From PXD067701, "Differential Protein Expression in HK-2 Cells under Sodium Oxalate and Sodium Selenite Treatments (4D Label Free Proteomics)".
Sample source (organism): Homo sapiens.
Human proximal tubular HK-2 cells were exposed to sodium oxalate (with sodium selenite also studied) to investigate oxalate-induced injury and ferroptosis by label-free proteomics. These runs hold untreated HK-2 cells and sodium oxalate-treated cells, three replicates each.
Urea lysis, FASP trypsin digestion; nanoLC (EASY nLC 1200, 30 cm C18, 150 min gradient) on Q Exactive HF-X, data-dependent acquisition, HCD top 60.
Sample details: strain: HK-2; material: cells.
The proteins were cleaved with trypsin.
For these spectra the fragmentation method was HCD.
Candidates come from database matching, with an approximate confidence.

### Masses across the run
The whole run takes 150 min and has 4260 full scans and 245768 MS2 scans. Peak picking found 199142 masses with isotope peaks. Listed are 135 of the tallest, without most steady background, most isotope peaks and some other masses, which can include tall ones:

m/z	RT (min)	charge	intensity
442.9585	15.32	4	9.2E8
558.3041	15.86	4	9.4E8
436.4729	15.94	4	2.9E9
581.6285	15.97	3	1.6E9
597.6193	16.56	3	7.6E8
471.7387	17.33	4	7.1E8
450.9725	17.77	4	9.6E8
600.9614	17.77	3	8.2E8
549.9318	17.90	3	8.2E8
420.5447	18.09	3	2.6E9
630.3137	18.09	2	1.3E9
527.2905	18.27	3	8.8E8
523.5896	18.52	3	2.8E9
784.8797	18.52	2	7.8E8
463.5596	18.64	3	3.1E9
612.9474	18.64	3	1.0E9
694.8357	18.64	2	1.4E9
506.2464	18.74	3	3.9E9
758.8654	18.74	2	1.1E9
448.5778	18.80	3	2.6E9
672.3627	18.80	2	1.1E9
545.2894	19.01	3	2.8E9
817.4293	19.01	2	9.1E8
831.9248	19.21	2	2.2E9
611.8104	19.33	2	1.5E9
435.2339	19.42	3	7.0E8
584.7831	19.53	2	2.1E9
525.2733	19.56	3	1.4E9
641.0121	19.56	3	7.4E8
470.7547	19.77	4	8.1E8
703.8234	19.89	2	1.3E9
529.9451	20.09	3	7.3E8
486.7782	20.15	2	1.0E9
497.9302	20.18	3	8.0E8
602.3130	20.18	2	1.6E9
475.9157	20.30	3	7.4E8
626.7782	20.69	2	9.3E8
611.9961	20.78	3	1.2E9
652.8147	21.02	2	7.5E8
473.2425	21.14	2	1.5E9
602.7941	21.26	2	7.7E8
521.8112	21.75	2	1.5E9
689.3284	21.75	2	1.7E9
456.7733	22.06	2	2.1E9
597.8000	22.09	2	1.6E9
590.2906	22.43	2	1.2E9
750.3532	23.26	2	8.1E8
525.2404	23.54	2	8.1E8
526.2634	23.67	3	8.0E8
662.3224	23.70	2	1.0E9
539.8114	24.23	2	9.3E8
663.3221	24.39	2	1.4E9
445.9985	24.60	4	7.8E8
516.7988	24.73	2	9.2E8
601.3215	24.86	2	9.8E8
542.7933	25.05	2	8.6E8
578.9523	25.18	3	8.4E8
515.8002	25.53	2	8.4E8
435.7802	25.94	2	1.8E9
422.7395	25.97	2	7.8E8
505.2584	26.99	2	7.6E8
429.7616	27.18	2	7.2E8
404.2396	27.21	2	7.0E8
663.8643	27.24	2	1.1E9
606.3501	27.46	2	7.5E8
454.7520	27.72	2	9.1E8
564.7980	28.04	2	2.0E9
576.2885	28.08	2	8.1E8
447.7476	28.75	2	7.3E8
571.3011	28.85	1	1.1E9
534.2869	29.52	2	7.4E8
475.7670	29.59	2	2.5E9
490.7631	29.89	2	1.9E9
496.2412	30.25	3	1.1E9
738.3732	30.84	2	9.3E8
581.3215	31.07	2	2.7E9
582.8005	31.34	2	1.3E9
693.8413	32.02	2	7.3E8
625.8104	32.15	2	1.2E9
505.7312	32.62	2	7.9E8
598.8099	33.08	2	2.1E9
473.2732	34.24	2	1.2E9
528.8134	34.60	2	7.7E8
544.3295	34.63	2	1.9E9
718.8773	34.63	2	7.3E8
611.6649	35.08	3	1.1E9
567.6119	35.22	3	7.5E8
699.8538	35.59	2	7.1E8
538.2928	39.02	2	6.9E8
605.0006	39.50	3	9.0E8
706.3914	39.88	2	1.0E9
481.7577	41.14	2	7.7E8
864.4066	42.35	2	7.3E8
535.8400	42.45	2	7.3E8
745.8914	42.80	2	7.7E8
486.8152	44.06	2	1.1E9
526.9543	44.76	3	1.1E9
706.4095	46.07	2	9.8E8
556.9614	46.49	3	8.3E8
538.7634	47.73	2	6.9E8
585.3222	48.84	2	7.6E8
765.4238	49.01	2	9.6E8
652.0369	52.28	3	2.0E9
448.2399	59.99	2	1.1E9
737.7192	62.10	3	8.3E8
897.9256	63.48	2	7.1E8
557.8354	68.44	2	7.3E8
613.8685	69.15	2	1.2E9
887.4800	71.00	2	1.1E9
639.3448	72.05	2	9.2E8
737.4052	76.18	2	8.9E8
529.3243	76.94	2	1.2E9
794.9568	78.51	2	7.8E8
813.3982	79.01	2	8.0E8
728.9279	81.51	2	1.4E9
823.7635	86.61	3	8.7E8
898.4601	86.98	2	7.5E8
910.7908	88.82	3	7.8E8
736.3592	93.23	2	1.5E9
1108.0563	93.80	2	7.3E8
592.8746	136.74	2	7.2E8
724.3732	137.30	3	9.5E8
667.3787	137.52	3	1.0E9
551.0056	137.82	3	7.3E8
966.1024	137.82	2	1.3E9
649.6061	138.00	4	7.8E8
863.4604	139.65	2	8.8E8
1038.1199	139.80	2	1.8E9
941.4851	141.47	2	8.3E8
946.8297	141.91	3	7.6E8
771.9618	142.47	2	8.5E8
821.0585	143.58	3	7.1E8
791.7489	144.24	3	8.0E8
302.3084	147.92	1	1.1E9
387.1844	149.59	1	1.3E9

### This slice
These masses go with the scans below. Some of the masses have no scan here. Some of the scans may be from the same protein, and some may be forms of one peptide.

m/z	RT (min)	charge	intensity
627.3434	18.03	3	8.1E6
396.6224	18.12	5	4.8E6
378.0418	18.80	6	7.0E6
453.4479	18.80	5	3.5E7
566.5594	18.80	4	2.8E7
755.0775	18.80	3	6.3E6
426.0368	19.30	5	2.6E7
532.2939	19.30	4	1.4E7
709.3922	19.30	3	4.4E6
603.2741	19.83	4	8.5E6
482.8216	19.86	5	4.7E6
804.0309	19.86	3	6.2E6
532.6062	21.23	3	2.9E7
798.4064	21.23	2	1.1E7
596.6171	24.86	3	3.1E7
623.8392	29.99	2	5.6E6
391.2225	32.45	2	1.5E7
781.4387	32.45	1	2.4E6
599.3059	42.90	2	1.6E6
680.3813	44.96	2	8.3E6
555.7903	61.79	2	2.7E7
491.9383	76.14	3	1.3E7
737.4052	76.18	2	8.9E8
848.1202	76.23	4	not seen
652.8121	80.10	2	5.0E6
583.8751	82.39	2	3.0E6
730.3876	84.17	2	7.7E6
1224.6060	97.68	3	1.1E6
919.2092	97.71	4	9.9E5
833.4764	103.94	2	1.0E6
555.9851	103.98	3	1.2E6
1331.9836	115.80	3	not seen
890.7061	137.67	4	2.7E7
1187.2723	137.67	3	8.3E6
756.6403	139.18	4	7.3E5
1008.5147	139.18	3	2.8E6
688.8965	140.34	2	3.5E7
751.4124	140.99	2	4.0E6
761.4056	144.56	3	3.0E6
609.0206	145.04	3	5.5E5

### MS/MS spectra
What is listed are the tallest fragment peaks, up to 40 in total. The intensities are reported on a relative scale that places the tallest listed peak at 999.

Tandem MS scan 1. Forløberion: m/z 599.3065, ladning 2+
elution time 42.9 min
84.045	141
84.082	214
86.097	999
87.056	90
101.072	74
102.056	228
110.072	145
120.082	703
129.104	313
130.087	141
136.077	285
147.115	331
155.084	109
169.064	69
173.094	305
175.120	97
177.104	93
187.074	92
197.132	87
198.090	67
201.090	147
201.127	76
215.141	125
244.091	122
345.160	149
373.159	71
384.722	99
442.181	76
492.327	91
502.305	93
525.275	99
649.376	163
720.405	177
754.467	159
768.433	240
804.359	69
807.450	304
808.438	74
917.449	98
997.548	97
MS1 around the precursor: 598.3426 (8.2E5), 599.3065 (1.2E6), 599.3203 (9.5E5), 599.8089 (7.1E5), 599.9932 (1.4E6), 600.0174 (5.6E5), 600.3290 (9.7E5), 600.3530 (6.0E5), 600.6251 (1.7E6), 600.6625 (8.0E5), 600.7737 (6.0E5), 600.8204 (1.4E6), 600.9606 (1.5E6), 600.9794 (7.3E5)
Rank 1: EGGFSAFNQLK
Probability: 99%
Assigned peaks:
| m/z | ion |
|---|---|
| 147.115 | y1 |
| 502.305 | y4 |
| 649.376 | y5 |
| 720.405 | y6 |
| 807.450 | y7 |
| 187.074 | b2 |
| 244.091 | b3 |
| 129.104 | y1-H2O |
| 130.087 | y1-NH3 |
| 169.064 | b2-H2O |
| 373.159 | b4-H2O |
| 102.056 | a1 |
| 84.045 | E-H2O immonium |
| 84.082 | K-NH3 immonium |
| 86.097 | L/I immonium |
| 87.056 | N immonium |
| 101.072 | Q immonium |
| 120.082 | F immonium |

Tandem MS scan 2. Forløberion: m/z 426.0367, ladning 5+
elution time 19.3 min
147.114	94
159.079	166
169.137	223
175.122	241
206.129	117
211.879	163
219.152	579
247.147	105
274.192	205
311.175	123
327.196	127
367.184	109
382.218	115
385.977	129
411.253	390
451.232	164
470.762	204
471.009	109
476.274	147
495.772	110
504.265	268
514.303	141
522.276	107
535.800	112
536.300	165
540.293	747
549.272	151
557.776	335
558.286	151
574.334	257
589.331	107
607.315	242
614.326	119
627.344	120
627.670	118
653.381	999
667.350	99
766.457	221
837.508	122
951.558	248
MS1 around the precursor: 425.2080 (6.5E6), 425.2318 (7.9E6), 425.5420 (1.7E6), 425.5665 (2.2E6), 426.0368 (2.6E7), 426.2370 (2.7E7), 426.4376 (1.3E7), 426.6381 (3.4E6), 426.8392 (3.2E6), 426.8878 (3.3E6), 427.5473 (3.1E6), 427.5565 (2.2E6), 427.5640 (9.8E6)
Rank 1: FVDSHHQKPVNAIIEHVR
Probability: 99%
Assigned peaks:
| m/z | ion |
|---|---|
| 175.122 | y1 |
| 274.192 | y2 |
| 411.253 | y3 |
| 206.129 | y3(2+) |
| 540.293 | y4 |
| 653.381 | y5 |
| 327.196 | y5(2+) |
| 766.457 | y6 |
| 837.508 | y7 |
| 951.558 | y8 |
| 476.274 | y8(2+) |
| 574.334 | y10(2+) |
| 514.303 | y13(3+) |
| 627.344 | y16(3+) |
| 247.147 | b2 |
| 522.276 | y4-H2O |
| 219.152 | a2 |
| 311.175 | int. PVN |

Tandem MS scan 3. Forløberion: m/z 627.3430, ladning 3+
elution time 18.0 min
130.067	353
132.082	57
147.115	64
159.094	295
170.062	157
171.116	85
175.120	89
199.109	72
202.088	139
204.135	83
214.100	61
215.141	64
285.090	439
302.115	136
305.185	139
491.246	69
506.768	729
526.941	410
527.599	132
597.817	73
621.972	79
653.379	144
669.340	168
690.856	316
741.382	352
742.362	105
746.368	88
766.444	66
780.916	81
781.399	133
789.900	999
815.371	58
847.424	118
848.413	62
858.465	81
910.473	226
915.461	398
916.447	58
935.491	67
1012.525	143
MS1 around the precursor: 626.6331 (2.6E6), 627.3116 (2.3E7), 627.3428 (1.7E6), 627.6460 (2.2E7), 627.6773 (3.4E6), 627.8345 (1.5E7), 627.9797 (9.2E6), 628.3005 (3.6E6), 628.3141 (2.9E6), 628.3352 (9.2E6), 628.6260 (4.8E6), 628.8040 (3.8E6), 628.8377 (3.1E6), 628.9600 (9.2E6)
Against scan 2, this peptide measures about 246.14 Da lighter. Shared peaks include scan 2's y1, y5 and y6.
Rank 1: DSHHQKPVNAIIEHVR
Probability: 60%
Alternatives: other (40%)
Assigned peaks:
| m/z | ion |
|---|---|
| 175.120 | y1 |
| 653.379 | y5 |
| 766.444 | y6 |

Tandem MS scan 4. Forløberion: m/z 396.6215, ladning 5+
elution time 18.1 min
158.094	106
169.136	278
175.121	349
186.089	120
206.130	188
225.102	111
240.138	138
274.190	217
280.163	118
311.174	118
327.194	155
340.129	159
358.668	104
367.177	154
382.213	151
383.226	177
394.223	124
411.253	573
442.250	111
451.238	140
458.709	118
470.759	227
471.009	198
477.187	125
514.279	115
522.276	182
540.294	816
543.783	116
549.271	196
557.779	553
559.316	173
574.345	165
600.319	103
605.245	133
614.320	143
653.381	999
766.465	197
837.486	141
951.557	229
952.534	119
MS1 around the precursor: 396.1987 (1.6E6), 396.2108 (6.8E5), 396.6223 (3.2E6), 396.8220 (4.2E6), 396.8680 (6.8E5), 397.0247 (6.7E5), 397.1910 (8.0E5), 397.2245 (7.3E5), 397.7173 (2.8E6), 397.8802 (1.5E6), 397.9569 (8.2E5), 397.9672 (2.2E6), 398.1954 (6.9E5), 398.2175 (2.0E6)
Compared with scan 2, this peptide measures about 147.08 Da lighter. Recurring here: that scan's y3, y3(2+), y4, y5, y5(2+), y6, y8 and y10(2+).
Rank 1: VDSHHQKPVNAIIEHVR
Probability: 99%
Assigned peaks:
| m/z | ion |
|---|---|
| 175.121 | y1 |
| 274.190 | y2 |
| 411.253 | y3 |
| 206.130 | y3(2+) |
| 540.294 | y4 |
| 653.381 | y5 |
| 327.194 | y5(2+) |
| 766.465 | y6 |
| 951.557 | y8 |
| 574.345 | y10(2+) |
| 383.226 | y10(3+) |
| 158.094 | y1-NH3 |
| 394.223 | y3-NH3 |
| 186.089 | int. NA |
| 225.102 | int. SH |
| 311.174 | int. PVN |
| 340.129 | int. DSH |
| 382.213 | int. PVNA |
| 477.187 | int. DSHH |

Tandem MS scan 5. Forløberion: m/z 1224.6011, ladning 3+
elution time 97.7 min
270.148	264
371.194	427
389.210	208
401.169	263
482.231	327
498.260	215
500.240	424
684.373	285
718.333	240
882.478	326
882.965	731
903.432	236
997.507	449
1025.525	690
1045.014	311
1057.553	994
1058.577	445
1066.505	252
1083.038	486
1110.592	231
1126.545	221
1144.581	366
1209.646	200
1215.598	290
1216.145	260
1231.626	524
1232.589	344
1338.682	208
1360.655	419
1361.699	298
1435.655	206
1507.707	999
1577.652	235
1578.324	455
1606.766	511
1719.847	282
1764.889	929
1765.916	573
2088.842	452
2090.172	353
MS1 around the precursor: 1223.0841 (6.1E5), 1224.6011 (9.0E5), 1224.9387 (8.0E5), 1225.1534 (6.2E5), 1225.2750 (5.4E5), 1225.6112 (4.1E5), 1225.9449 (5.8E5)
Rank 1: SSLTEPTAEVYNQYPSNALVFESSPFNTGSAHVK
Probability: 90%
Assigned peaks:
| m/z | ion |
|---|---|
| 1057.553 | y10 |
| 1144.581 | y11 |
| 1231.626 | y12 |
| 1360.655 | y13 |
| 1507.707 | y14 |
| 1606.766 | y15 |
| 1719.847 | y16 |
| 1045.014 | y20(2+) |
| 1126.545 | y21(2+) |
| 389.210 | b4 |
| 270.148 | b3-H2O |
| 371.194 | b4-H2O |
| 500.240 | b5-H2O |
| 401.169 | int. ESSP |

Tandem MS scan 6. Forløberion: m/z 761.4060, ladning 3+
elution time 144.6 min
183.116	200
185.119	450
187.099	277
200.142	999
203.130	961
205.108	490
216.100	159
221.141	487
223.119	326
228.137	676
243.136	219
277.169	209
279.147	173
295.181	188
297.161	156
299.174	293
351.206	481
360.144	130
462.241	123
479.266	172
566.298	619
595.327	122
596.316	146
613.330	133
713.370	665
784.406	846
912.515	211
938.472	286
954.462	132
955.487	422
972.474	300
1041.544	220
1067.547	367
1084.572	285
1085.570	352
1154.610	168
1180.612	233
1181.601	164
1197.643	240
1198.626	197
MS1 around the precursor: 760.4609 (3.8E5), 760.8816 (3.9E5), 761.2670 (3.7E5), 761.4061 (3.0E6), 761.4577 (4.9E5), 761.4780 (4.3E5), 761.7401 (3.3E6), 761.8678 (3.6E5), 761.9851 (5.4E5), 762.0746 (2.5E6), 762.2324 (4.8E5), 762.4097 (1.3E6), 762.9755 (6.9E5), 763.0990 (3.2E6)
Rank 1: NLANTVTEEILEK(carb)AFSQFGK
Probability: 85%
Alternatives: other (15%)
Assigned peaks:
| m/z | ion |
|---|---|
| 351.206 | y3 |
| 479.266 | y4 |
| 566.298 | y5 |
| 713.370 | y6 |
| 784.406 | y7 |
| 1197.643 | y10 |
| 1084.572 | y19(2+) |
| 228.137 | b2 |
| 299.174 | b3 |
| 613.330 | b6 |
| 972.474 | b9 |
| 1085.570 | b10 |
| 1198.626 | b11 |
| 462.241 | y4-NH3 |
| 938.472 | y8-NH3 |
| 595.327 | b6-H2O |
| 596.316 | b6-NH3 |
| 954.462 | b9-H2O |
| 1067.547 | b10-H2O |
| 1180.612 | b11-H2O |
| 1181.601 | b11-NH3 |
| 200.142 | a2 |
| 216.100 | int. NT |
| 243.136 | int. EI |
| 360.144 | int. TEE |

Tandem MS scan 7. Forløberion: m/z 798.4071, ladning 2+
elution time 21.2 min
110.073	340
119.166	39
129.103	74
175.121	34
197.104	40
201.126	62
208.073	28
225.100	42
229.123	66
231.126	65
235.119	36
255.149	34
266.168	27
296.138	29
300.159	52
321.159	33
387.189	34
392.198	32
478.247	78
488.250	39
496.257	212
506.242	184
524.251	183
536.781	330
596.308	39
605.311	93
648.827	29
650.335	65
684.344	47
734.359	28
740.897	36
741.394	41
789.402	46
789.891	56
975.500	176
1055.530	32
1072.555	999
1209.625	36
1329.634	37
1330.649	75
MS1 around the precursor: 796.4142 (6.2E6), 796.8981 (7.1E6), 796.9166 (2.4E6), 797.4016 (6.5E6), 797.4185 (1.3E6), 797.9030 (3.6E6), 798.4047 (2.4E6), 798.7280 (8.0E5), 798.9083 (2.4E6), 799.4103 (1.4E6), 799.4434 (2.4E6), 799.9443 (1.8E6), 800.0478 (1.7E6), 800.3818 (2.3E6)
Rank 1: DIASHPPVEGSYAPR
Probability: 99%
Assigned peaks:
| m/z | ion |
|---|---|
| 175.121 | y1 |
| 650.335 | y6 |
| 975.500 | y9 |
| 488.250 | y9(2+) |
| 1072.555 | y10 |
| 536.781 | y10(2+) |
| 1209.625 | y11 |
| 605.311 | y11(2+) |
| 648.827 | y12(2+) |
| 684.344 | y13(2+) |
| 740.897 | y14(2+) |
| 229.123 | b2 |
| 300.159 | b3 |
| 387.189 | b4 |
| 524.251 | b5 |
| 255.149 | y2-NH3 |
| 1055.530 | y10-NH3 |
| 596.308 | y11-H2O(2+) |
| 506.242 | b5-H2O |
| 201.126 | a2 |
| 496.257 | a5 |
| 789.402 | precursor-H2O(2+) |
| 789.891 | precursor-NH3(2+) |
| 197.104 | int. SH-CO |
| 225.100 | int. SH |
| 296.138 | int. ASH |
| 110.073 | H immonium |
| 741.394 | y14(2+)+i |

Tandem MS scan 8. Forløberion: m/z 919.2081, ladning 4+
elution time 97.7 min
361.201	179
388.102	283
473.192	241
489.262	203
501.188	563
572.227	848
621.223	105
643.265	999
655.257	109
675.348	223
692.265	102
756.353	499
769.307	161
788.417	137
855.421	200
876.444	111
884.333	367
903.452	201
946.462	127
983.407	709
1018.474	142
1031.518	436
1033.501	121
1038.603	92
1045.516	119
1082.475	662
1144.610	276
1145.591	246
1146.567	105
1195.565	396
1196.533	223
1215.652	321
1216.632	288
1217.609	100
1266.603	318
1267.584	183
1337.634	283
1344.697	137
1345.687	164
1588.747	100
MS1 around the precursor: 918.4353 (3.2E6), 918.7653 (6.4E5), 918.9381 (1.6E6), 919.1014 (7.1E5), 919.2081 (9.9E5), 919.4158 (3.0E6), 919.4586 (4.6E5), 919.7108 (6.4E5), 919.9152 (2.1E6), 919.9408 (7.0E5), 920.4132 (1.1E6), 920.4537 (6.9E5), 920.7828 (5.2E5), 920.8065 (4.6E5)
Rank 1: unknown

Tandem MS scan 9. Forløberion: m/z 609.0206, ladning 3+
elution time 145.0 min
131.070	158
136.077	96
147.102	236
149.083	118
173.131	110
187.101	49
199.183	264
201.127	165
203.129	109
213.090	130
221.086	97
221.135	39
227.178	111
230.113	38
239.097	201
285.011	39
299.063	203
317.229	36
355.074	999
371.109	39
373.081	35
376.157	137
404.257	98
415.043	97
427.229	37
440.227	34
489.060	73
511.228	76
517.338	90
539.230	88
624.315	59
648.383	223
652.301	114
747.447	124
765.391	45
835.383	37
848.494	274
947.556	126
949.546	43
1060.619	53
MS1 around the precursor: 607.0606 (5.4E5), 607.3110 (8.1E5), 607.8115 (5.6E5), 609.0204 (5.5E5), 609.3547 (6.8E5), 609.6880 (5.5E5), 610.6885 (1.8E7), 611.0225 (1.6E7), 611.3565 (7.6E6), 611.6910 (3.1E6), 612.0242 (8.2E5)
Rank 1: LLPDYYLVTVMLSGIK
Probability: 99%
Assigned peaks:
| m/z | ion |
|---|---|
| 404.257 | y4 |
| 517.338 | y5 |
| 648.383 | y6 |
| 747.447 | y7 |
| 848.494 | y8 |
| 947.556 | y9 |
| 227.178 | b2 |
| 765.391 | b6 |
| 199.183 | a2 |
| 652.301 | int. PDYYL |
| 136.077 | Y immonium |

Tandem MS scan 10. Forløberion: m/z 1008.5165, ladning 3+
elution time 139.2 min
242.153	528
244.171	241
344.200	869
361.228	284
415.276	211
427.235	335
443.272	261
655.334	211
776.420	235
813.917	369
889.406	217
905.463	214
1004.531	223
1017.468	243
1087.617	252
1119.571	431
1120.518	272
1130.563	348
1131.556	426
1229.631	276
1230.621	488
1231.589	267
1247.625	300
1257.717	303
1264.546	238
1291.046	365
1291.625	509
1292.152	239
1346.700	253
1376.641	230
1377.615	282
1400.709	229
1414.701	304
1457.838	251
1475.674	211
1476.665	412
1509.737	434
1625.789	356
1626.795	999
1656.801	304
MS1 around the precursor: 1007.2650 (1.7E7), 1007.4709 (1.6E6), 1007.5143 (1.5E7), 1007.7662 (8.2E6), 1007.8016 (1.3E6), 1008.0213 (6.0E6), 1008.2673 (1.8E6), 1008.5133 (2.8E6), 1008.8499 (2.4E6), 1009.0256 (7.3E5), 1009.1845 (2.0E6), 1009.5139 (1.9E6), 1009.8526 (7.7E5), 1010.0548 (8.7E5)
Rank 1: PVFVTEITDDLHFYVQDVETGTQLEK
Probability: 90%
Assigned peaks:
| m/z | ion |
|---|---|
| 776.420 | y7 |
| 905.463 | y8 |
| 1004.531 | y9 |
| 1119.571 | y10 |
| 1247.625 | y11 |
| 1346.700 | y12 |
| 1509.737 | y13 |
| 1656.801 | y14 |
| 344.200 | b3 |
| 443.272 | b4 |
| 1230.621 | b11 |
| 1229.631 | y11-H2O |
| 1231.589 | y21-H2O(2+) |
| 655.334 | b6-H2O |
| 415.276 | a4 |

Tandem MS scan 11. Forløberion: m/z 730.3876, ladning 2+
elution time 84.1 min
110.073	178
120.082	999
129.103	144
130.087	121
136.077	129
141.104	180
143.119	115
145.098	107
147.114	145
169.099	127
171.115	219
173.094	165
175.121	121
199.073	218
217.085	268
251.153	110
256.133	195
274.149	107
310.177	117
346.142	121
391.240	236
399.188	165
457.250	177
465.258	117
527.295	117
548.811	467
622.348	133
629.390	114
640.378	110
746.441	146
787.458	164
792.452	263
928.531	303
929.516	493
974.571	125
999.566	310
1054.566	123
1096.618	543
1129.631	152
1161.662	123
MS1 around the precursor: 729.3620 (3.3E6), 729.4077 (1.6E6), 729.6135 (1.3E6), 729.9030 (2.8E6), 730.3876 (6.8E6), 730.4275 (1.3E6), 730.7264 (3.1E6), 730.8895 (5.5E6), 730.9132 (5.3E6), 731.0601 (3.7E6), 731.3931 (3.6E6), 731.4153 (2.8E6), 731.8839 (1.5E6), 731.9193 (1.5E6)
Rank 1: ESFPAGSTLIFYK
Probability: 99%
Assigned peaks:
| m/z | ion |
|---|---|
| 147.114 | y1 |
| 310.177 | y2 |
| 457.250 | y3 |
| 928.531 | y8 |
| 999.566 | y9 |
| 1096.618 | y10 |
| 548.811 | y10(2+) |
| 622.348 | y11(2+) |
| 217.085 | b2 |
| 129.103 | y1-H2O |
| 130.087 | y1-NH3 |
| 199.073 | b2-H2O |
| 346.142 | b3-H2O |
| 141.104 | int. PA-CO |
| 169.099 | int. PA |
| 120.082 | F immonium |
| 136.077 | Y immonium |

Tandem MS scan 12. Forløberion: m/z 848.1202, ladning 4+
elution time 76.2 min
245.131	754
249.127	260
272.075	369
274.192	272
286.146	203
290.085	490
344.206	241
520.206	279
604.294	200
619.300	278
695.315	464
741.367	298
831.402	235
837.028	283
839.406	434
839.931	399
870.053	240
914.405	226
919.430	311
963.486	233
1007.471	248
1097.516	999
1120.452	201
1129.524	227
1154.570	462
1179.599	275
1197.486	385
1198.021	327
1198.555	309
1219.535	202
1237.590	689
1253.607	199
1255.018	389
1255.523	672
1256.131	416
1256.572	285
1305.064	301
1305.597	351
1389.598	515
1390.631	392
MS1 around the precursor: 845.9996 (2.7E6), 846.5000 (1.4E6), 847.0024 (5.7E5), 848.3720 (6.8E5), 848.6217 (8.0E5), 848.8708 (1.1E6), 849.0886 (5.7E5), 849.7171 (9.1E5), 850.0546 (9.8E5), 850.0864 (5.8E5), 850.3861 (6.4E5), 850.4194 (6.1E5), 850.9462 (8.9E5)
Rank 1: EC(cam)FTPFVN(deam)GSFFEHDGQPYC(cam)EVHYHER
Probability: 25%
Alternatives: EC(cam)FTPFVNGSFFEHDGQ(deam)PYC(cam)EVHYHER (10%); other (65%)
The doubt is over which residue is modified.
Assigned peaks for the leading candidate:
| m/z | ion |
|---|---|
| 604.294 | y4 |
| 741.367 | y5 |
| 1389.598 | y10 |
| 695.315 | y10(2+) |
| 1255.018 | y20(2+) |
| 837.028 | y20(3+) |
| 870.053 | y21(3+) |
| 290.085 | b2 |
| 272.075 | b2-H2O |
| 1255.523 | y20(2+)+i |

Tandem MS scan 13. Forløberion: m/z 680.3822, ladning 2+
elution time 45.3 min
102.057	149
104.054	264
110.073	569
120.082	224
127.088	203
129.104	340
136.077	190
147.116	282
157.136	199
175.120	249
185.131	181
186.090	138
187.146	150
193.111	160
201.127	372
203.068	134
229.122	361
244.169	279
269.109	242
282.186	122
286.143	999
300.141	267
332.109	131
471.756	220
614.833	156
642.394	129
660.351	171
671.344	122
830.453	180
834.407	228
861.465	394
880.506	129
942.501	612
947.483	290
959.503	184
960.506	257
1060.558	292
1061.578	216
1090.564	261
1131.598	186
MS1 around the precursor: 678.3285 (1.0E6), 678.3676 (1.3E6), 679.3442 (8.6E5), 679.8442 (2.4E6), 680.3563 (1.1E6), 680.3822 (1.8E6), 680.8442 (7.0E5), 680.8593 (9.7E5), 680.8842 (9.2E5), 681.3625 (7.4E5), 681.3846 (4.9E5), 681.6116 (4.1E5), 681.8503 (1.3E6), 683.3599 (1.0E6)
Rank 1: LANTVTEEILEK
Probability: 75%
Alternatives: other (25%)
Assigned peaks:
| m/z | ion |
|---|---|
| 147.116 | y1 |
| 861.465 | y7 |
| 960.506 | y8 |
| 1061.578 | y9 |
| 185.131 | b2 |
| 129.104 | y1-H2O |
| 942.501 | y8-H2O |
| 471.756 | y8-H2O(2+) |
| 614.833 | y11-H2O(2+) |
| 157.136 | a2 |
| 102.057 | E immonium |

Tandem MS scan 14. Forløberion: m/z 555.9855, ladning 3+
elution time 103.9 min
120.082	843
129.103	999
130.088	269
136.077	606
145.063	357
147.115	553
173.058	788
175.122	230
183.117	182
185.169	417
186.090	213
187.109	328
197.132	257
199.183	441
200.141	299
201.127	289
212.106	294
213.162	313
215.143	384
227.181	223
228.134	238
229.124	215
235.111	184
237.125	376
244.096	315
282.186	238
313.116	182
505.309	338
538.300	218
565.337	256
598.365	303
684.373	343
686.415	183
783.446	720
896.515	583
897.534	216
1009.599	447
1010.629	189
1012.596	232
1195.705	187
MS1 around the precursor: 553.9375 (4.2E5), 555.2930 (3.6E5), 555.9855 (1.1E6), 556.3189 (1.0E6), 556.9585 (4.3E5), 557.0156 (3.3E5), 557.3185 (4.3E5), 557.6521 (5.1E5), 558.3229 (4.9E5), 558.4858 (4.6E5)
Rank 1: DGANLSVLLVEHALSK
Probability: 99%
Assigned peaks:
| m/z | ion |
|---|---|
| 147.115 | y1 |
| 684.373 | y6 |
| 783.446 | y7 |
| 896.515 | y8 |
| 1009.599 | y9 |
| 505.309 | y9(2+) |
| 1195.705 | y11 |
| 598.365 | y11(2+) |
| 173.058 | b2 |
| 244.096 | b3 |
| 129.103 | y1-H2O |
| 130.088 | y1-NH3 |
| 201.127 | y4-NH3(2+) |
| 538.300 | y5-NH3 |
| 145.063 | a2 |
| 185.169 | int. VL-CO |
| 186.090 | int. AN |
| 187.109 | int. SV |
| 200.141 | int. NL-CO |
| 213.162 | int. VL |
| 228.134 | int. NL |

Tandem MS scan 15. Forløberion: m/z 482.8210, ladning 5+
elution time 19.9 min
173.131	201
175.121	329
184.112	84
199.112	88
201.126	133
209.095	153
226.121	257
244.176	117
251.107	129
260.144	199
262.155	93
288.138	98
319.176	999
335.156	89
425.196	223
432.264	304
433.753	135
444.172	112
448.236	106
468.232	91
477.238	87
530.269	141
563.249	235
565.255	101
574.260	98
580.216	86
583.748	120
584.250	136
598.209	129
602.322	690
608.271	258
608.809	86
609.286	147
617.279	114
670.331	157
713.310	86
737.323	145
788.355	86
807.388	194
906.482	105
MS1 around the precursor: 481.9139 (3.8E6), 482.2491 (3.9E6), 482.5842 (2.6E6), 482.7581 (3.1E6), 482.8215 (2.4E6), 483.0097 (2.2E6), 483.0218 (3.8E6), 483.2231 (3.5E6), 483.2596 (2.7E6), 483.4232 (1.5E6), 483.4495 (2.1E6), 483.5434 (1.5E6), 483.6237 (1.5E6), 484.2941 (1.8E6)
Rank 1: TWHPEHFVC(cam)THC(cam)QEEIGSR
Probability: 90%
Assigned peaks:
| m/z | ion |
|---|---|
| 175.121 | y1 |
| 262.155 | y2 |
| 319.176 | y3 |
| 432.264 | y4 |
| 288.138 | b2 |
| 425.196 | b3 |
| 788.355 | b6 |
| 260.144 | a2 |

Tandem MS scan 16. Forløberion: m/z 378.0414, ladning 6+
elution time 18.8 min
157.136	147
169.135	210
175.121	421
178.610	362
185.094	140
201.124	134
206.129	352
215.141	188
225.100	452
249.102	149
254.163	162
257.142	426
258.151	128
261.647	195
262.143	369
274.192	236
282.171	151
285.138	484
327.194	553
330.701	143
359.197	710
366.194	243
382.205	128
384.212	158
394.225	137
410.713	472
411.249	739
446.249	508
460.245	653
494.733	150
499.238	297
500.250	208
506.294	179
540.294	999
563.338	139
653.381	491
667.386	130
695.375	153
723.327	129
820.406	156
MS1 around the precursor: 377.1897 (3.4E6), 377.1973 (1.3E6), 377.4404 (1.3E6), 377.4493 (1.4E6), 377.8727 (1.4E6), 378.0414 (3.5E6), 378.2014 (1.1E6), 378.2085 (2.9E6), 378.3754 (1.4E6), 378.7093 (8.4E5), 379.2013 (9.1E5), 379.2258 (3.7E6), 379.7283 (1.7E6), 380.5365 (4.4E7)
Against scan 2, this peptide measures about 137.06 Da heavier. The peaks in common include scan 2's y1, y2, y3, y3(2+), y4, y5 and y5(2+). Shifted by that mass: that scan's b2 to 384.212 (b3 here).
Rank 1: HFVDSHHQKPVNAIIEHVR
Probability: 90%
Assigned peaks:
| m/z | ion |
|---|---|
| 175.121 | y1 |
| 274.192 | y2 |
| 411.249 | y3 |
| 206.129 | y3(2+) |
| 540.294 | y4 |
| 653.381 | y5 |
| 327.194 | y5(2+) |
| 285.138 | b2 |
| 384.212 | b3 |
| 499.238 | b4 |
| 723.327 | b6 |
| 494.733 | b8(2+) |
| 394.225 | y3-NH3 |
| 261.647 | y4-H2O(2+) |
| 262.143 | y4-NH3(2+) |
| 366.194 | b3-H2O |
| 257.142 | a2 |
| 225.100 | int. SH |

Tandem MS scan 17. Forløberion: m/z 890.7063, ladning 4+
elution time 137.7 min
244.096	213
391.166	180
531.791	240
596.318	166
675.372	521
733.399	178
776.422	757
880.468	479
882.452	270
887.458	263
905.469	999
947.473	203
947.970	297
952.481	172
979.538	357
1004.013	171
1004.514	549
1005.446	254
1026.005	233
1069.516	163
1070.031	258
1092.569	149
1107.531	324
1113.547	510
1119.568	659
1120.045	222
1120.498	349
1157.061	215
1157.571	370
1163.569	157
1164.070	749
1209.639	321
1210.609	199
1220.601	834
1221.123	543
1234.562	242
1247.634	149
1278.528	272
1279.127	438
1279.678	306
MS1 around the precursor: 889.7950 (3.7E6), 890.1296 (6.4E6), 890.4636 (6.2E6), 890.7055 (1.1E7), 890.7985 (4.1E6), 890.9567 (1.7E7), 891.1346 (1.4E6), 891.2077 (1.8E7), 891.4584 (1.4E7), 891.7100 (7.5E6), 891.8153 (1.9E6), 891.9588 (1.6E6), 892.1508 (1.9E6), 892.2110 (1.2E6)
Compared with scan 10, this peptide measures about 536.27 Da heavier. The peaks in common include scan 10's y7, y8, y9, y10 and y11. Shifted by that mass: that scan's b3 to 880.468 (b8 here), b4 to 979.538 (b9 here).
Rank 1: SASYKPVFVTEITDDLHFYVQDVETGTQLEK
Probability: 90%
Assigned peaks:
| m/z | ion |
|---|---|
| 675.372 | y6 |
| 776.422 | y7 |
| 905.469 | y8 |
| 1004.514 | y9 |
| 1119.568 | y10 |
| 1247.634 | y11 |
| 733.399 | b7 |
| 880.468 | b8 |
| 979.538 | b9 |
| 1209.639 | b11 |
| 952.481 | b17(2+) |
| 1026.005 | b18(2+) |
| 1107.531 | b19(2+) |
| 1157.061 | b20(2+) |
| 1221.123 | b21(2+) |
| 887.458 | y8-H2O |
| 391.166 | b4-H2O |
| 531.791 | b10-H2O(2+) |
| 596.318 | b11-H2O(2+) |
| 244.096 | int. QD |
| 1157.571 | b20(2+)+i |

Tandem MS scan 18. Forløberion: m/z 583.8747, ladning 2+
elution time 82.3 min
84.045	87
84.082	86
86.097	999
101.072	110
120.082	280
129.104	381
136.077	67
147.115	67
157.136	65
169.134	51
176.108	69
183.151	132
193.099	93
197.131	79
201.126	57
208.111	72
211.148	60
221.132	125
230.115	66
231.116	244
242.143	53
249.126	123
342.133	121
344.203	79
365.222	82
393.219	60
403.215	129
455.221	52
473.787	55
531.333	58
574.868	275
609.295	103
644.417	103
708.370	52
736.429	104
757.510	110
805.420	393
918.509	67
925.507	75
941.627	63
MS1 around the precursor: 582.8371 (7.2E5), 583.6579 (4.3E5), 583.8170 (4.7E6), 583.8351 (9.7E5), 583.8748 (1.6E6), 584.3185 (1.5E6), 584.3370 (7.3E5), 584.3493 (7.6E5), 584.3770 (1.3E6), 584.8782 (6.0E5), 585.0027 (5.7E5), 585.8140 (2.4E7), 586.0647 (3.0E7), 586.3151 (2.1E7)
Rank 1: QPAILLLTAAR
Probability: 40%
Alternatives: other (60%)
Assigned peaks:
| m/z | ion |
|---|---|
| 531.333 | y5 |
| 644.417 | y6 |
| 941.627 | y9 |
| 208.111 | b2-H2O |
| 393.219 | b4-NH3 |
| 101.072 | a1 |
| 574.868 | precursor-H2O(2+) |
| 84.045 | Q-NH3 immonium |
| 86.097 | L/I immonium |

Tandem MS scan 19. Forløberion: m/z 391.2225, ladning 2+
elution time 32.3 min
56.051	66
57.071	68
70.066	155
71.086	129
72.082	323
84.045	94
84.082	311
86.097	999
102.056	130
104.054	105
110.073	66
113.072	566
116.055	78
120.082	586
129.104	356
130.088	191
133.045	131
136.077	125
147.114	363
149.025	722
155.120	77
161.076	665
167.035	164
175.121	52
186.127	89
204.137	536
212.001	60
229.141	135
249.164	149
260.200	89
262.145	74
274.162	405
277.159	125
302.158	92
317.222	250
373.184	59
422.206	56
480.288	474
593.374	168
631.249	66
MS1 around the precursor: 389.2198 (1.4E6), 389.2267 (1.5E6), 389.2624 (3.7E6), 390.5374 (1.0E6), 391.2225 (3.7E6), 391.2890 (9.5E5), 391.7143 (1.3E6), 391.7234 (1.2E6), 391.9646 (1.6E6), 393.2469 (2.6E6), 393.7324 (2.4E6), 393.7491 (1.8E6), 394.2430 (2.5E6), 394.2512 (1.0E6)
Rank 1: GMIYLGK
Probability: 99%
Assigned peaks:
| m/z | ion |
|---|---|
| 147.114 | y1 |
| 204.137 | y2 |
| 317.222 | y3 |
| 480.288 | y4 |
| 593.374 | y5 |
| 302.158 | b3 |
| 129.104 | y1-H2O |
| 130.088 | y1-NH3 |
| 186.127 | y2-H2O |
| 161.076 | a2 |
| 274.162 | a3 |
| 249.164 | int. IY-CO |
| 277.159 | int. IY |
| 84.082 | K-NH3 immonium |
| 86.097 | L/I immonium |
| 104.054 | M immonium |
| 136.077 | Y immonium |

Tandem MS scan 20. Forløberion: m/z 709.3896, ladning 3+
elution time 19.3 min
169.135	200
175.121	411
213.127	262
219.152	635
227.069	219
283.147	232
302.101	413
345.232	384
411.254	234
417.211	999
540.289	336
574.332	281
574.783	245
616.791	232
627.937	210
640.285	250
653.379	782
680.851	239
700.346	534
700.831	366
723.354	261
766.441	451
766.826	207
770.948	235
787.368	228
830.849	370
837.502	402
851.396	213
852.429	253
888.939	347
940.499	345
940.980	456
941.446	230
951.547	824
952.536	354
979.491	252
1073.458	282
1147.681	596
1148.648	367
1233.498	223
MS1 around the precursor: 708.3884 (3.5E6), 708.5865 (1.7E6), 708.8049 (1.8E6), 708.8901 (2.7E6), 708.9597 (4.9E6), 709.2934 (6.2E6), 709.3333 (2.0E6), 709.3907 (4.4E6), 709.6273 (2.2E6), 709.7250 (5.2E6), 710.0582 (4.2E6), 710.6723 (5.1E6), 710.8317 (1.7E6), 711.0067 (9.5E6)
The same neutral mass as scan 2, at another charge and at about the same time. Shared peaks include that scan's y1, y3, y4, y5, y7, y8 and y10(2+).
Rank 1: FVDSHHQKPVNAIIEHVR
Probability: 99%
Assigned peaks:
| m/z | ion |
|---|---|
| 175.121 | y1 |
| 411.254 | y3 |
| 540.289 | y4 |
| 653.379 | y5 |
| 837.502 | y7 |
| 951.547 | y8 |
| 1147.681 | y10 |
| 574.332 | y10(2+) |
| 770.948 | y13(2+) |
| 940.499 | y16(2+) |
| 851.396 | b7 |
| 979.491 | b8 |
| 680.851 | b12(2+) |
| 219.152 | a2 |

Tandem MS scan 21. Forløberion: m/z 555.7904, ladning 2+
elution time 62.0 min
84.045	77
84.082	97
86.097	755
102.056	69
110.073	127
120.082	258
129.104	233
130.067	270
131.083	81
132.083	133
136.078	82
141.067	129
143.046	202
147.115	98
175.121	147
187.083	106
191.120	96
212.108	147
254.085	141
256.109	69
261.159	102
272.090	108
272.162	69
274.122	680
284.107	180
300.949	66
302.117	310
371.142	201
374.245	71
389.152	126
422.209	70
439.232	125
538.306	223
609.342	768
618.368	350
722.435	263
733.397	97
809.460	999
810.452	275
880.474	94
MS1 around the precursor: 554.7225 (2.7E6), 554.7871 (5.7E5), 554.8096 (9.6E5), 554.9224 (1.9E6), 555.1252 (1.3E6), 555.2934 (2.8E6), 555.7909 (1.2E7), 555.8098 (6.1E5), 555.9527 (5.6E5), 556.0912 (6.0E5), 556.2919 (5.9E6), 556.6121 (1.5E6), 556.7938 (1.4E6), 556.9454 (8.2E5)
Rank 1: DWSIAVYTR
Probability: 99%
Assigned peaks:
| m/z | ion |
|---|---|
| 175.121 | y1 |
| 439.232 | y3 |
| 538.306 | y4 |
| 609.342 | y5 |
| 722.435 | y6 |
| 809.460 | y7 |
| 302.117 | b2 |
| 389.152 | b3 |
| 422.209 | y3-NH3 |
| 284.107 | b2-H2O |
| 371.142 | b3-H2O |
| 274.122 | a2 |
| 272.162 | int. SIA |
| 86.097 | L/I immonium |
| 136.078 | Y immonium |

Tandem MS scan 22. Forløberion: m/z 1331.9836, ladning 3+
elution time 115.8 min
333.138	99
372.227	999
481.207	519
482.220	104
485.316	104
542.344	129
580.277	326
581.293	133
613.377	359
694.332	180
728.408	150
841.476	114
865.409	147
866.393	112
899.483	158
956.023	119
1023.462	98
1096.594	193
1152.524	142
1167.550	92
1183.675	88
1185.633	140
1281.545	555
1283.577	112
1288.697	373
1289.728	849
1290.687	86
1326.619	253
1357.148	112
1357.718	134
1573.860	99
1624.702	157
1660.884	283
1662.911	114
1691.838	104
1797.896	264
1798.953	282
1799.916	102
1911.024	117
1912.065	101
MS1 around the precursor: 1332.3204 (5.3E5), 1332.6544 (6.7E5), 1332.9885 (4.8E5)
Rank 1: (ac)-ATEHVNGNGTEEPMDTTSAVIHSENFQTLLDAGLPQK
Probability: 90%
Assigned peaks:
| m/z | ion |
|---|---|
| 372.227 | y3 |
| 485.316 | y4 |
| 542.344 | y5 |
| 613.377 | y6 |
| 728.408 | y7 |
| 841.476 | y8 |
| 1183.675 | y11 |
| 1573.860 | y14 |
| 1660.884 | y15 |
| 1797.896 | y16 |
| 899.483 | y16(2+) |
| 1911.024 | y17 |
| 956.023 | y17(2+) |
| 1185.633 | y22(2+) |
| 481.207 | b4 |
| 580.277 | b5 |
| 694.332 | b6 |
| 1023.462 | b10 |
| 1152.524 | b11 |
| 1281.545 | b12 |
| 1624.702 | b15 |
| 1167.550 | b22(2+) |

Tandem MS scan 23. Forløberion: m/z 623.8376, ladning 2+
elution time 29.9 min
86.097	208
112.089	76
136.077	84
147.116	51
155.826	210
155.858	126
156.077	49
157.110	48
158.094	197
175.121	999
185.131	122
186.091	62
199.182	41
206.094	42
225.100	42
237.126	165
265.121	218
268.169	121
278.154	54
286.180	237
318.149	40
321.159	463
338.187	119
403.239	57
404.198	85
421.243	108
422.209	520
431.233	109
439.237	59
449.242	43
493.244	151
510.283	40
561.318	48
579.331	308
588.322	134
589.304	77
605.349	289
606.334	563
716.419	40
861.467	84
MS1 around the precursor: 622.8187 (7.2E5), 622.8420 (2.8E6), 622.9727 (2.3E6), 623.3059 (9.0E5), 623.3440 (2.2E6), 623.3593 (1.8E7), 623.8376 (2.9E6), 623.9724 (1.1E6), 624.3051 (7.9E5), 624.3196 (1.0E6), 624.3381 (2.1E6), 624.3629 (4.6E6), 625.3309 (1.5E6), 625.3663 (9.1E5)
Rank 1: ANTVTEEILEK
Probability: 30%
Alternatives: other (70%)
Assigned peaks:
| m/z | ion |
|---|---|
| 147.116 | y1 |
| 861.467 | y7 |
| 588.322 | y10(2+) |
| 186.091 | b2 |
| 158.094 | a2 |
| 86.097 | L/I immonium |

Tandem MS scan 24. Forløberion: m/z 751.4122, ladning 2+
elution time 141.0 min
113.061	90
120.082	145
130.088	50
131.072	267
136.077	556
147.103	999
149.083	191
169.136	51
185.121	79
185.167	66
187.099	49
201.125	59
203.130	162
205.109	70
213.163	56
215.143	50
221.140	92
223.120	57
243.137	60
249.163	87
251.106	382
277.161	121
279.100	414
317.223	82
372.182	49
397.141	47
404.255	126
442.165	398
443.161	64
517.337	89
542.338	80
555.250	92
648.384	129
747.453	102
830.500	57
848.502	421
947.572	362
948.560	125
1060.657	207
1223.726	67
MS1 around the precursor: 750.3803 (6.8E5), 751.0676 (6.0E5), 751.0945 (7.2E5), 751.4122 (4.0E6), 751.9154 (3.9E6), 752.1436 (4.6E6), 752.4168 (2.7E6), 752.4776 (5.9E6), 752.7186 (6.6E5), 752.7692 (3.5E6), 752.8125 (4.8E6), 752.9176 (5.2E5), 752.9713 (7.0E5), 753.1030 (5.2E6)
Against scan 9, the neutral mass is about 323.23 Da lighter. Recurring here: that scan's y4, y5, y6, y7, y8 and y9. Moved by the same mass: that scan's b6 to 442.165 (b3 here).
Rank 1: DYYLVTVMLSGIK
Probability: 99%
Assigned peaks:
| m/z | ion |
|---|---|
| 317.223 | y3 |
| 404.255 | y4 |
| 517.337 | y5 |
| 648.384 | y6 |
| 747.453 | y7 |
| 848.502 | y8 |
| 947.572 | y9 |
| 1060.657 | y10 |
| 1223.726 | y11 |
| 279.100 | b2 |
| 442.165 | b3 |
| 555.250 | b4 |
| 130.088 | y1-NH3 |
| 830.500 | y8-H2O |
| 251.106 | a2 |
| 185.167 | int. LV-CO |
| 201.125 | int. VT |
| 213.163 | int. LV |
| 249.163 | int. YL-CO |
| 277.161 | int. YL |
| 136.077 | Y immonium |

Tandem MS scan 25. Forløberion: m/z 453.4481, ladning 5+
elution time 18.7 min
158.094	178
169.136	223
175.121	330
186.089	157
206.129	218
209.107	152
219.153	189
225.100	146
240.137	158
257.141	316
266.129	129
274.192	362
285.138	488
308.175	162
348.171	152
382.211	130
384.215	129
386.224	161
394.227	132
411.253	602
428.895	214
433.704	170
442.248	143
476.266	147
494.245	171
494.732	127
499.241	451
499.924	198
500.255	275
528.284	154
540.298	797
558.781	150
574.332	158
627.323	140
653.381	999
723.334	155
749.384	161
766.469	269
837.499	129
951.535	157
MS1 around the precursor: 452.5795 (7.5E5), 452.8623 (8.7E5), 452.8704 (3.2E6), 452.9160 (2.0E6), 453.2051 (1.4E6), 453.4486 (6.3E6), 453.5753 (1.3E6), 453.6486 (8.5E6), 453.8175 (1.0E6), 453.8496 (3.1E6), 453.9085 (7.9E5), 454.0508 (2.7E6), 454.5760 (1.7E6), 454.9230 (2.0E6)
The same neutral mass as scan 16, at another charge and at about the same time. Shared peaks include scan 16's b6, b8(2+), y1, y2, y3, y3(2+), y4 and y5.
Rank 1: HFVDSHHQKPVNAIIEHVR
Probability: 99%
Assigned peaks:
| m/z | ion |
|---|---|
| 175.121 | y1 |
| 274.192 | y2 |
| 411.253 | y3 |
| 206.129 | y3(2+) |
| 540.298 | y4 |
| 653.381 | y5 |
| 766.469 | y6 |
| 837.499 | y7 |
| 951.535 | y8 |
| 574.332 | y10(2+) |
| 285.138 | b2 |
| 384.215 | b3 |
| 499.241 | b4 |
| 723.334 | b6 |
| 494.732 | b8(2+) |
| 558.781 | b9(2+) |
| 749.384 | b13(2+) |
| 499.924 | b13(3+) |
| 158.094 | y1-NH3 |
| 394.227 | y3-NH3 |
| 257.141 | a2 |
| 186.089 | int. NA |
| 225.100 | int. SH |
| 266.129 | int. HQ |
| 382.211 | int. PVNA |
| 500.255 | b13(3+)+i |

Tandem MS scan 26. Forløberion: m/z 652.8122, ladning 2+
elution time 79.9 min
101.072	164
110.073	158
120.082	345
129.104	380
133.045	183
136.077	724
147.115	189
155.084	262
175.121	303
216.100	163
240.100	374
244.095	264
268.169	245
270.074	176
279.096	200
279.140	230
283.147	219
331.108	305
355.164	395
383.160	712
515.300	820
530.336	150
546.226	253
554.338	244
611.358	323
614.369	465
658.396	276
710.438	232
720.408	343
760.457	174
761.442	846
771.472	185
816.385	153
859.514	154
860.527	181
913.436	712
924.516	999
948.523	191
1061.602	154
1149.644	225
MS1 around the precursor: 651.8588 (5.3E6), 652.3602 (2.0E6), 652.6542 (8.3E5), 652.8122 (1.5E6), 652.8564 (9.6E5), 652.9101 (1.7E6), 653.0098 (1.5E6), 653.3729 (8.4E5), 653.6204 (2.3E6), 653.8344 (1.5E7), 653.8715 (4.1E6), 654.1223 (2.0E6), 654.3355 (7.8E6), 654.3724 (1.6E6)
Rank 1: YDIPYMFEAR
Probability: 65%
Alternatives: other (35%)
Assigned peaks:
| m/z | ion |
|---|---|
| 175.121 | y1 |
| 816.385 | y6 |
| 913.436 | y7 |
| 279.096 | b2 |
| 120.082 | F immonium |
| 136.077 | Y immonium |

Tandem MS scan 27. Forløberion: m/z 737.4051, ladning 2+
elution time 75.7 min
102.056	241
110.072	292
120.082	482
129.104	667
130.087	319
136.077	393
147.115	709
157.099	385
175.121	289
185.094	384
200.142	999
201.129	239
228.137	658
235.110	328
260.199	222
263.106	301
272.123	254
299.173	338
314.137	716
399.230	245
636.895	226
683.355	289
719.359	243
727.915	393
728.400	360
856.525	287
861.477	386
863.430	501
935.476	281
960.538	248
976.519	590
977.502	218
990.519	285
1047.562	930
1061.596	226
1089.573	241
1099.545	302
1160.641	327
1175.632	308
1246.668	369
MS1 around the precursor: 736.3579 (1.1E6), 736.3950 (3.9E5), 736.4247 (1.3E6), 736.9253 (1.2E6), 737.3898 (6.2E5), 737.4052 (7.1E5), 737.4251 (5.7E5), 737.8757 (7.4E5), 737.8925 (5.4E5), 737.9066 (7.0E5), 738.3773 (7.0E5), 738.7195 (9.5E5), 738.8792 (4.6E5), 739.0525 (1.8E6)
Rank 1: NLANTVTEEILEK
Probability: 90%
Assigned peaks:
| m/z | ion |
|---|---|
| 147.115 | y1 |
| 960.538 | y8 |
| 1061.596 | y9 |
| 1175.632 | y10 |
| 1246.668 | y11 |
| 228.137 | b2 |
| 299.173 | b3 |
| 129.104 | y1-H2O |
| 130.087 | y1-NH3 |
| 200.142 | a2 |
| 728.400 | precursor-H2O(2+) |
| 102.056 | E immonium |

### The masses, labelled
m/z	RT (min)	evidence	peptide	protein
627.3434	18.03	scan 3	DSHHQKPVNAIIEHVR (uncertain)	SND1, if the peptide is right
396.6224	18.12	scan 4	VDSHHQKPVNAIIEHVR	SND1
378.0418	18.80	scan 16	HFVDSHHQKPVNAIIEHVR	SND1
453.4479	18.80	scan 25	HFVDSHHQKPVNAIIEHVR	SND1
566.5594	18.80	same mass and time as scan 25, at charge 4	HFVDSHHQKPVNAIIEHVR	SND1
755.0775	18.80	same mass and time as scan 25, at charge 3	HFVDSHHQKPVNAIIEHVR	SND1
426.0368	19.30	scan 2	FVDSHHQKPVNAIIEHVR	SND1
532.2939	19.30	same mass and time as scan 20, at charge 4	FVDSHHQKPVNAIIEHVR	SND1
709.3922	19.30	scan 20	FVDSHHQKPVNAIIEHVR	SND1
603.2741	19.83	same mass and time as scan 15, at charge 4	TWHPEHFVC(cam)THC(cam)QEEIGSR	PXN
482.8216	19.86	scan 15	TWHPEHFVC(cam)THC(cam)QEEIGSR	PXN
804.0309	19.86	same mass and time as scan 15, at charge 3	TWHPEHFVC(cam)THC(cam)QEEIGSR	PXN
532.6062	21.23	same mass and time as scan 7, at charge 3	DIASHPPVEGSYAPR	SND1
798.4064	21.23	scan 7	DIASHPPVEGSYAPR	SND1
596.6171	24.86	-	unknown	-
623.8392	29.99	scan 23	ANTVTEEILEK (only a guess)	SYNCRIP, if the peptide is right
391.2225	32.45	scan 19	GMIYLGK	SND1
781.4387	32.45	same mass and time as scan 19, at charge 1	GMIYLGK	SND1
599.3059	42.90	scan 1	EGGFSAFNQLK	SPG7
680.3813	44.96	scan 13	LANTVTEEILEK (uncertain)	SYNCRIP, if the peptide is right
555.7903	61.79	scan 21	DWSIAVYTR	SND1
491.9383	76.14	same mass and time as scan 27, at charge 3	NLANTVTEEILEK	SYNCRIP
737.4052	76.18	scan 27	NLANTVTEEILEK	SYNCRIP
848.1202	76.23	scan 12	EC(cam)FTPFVN(deam)GSFFEHDGQPYC(cam)EVHYHER (only a guess)	PXN, if the peptide is right
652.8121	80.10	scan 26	YDIPYMFEAR (uncertain)	SND1, if the peptide is right
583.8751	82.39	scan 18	QPAILLLTAAR (only a guess)	TOR1AIP1, if the peptide is right
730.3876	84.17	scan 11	ESFPAGSTLIFYK	TOR1AIP1 (or a close relative)
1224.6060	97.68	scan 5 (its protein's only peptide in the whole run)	SSLTEPTAEVYNQYPSNALVFESSPFNTGSAHVK	MFSD4B (rests on one peptide)
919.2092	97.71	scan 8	unknown	-
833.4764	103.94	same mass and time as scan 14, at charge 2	DGANLSVLLVEHALSK	SND1
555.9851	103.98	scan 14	DGANLSVLLVEHALSK	SND1
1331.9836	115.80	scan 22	(ac)-ATEHVNGNGTEEPMDTTSAVIHSENFQTLLDAGLPQK	SYNCRIP
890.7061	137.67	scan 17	SASYKPVFVTEITDDLHFYVQDVETGTQLEK	SND1
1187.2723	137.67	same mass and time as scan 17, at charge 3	SASYKPVFVTEITDDLHFYVQDVETGTQLEK	SND1
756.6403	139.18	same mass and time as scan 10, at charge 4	PVFVTEITDDLHFYVQDVETGTQLEK	SND1
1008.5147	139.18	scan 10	PVFVTEITDDLHFYVQDVETGTQLEK	SND1
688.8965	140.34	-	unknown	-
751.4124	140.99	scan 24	DYYLVTVMLSGIK	SND1
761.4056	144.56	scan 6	NLANTVTEEILEK(carb)AFSQFGK	SYNCRIP
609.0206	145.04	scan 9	LLPDYYLVTVMLSGIK	SND1

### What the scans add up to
- Scans 2, 4, 7, 9, 10, 14, 16, 17, 19, 20, 21, 24 and 25: 11 peptides of Staphylococcal nuclease domain-containing protein 1 (SND1, Q7KZF4). These scans cover residues 110-116, 185-203, 212-227, 298-306, 614-629, 679-709 and 717-731 of its 910 residues. Scans 3 and 26 may belong here too.
- Scans 6, 22 and 27: 3 peptides of Heterogeneous nuclear ribonucleoprotein Q (SYNCRIP, O60506). These scans cover residues 2-38 and 344-363 of its 623 residues. Scans 13 and 23 may belong here too.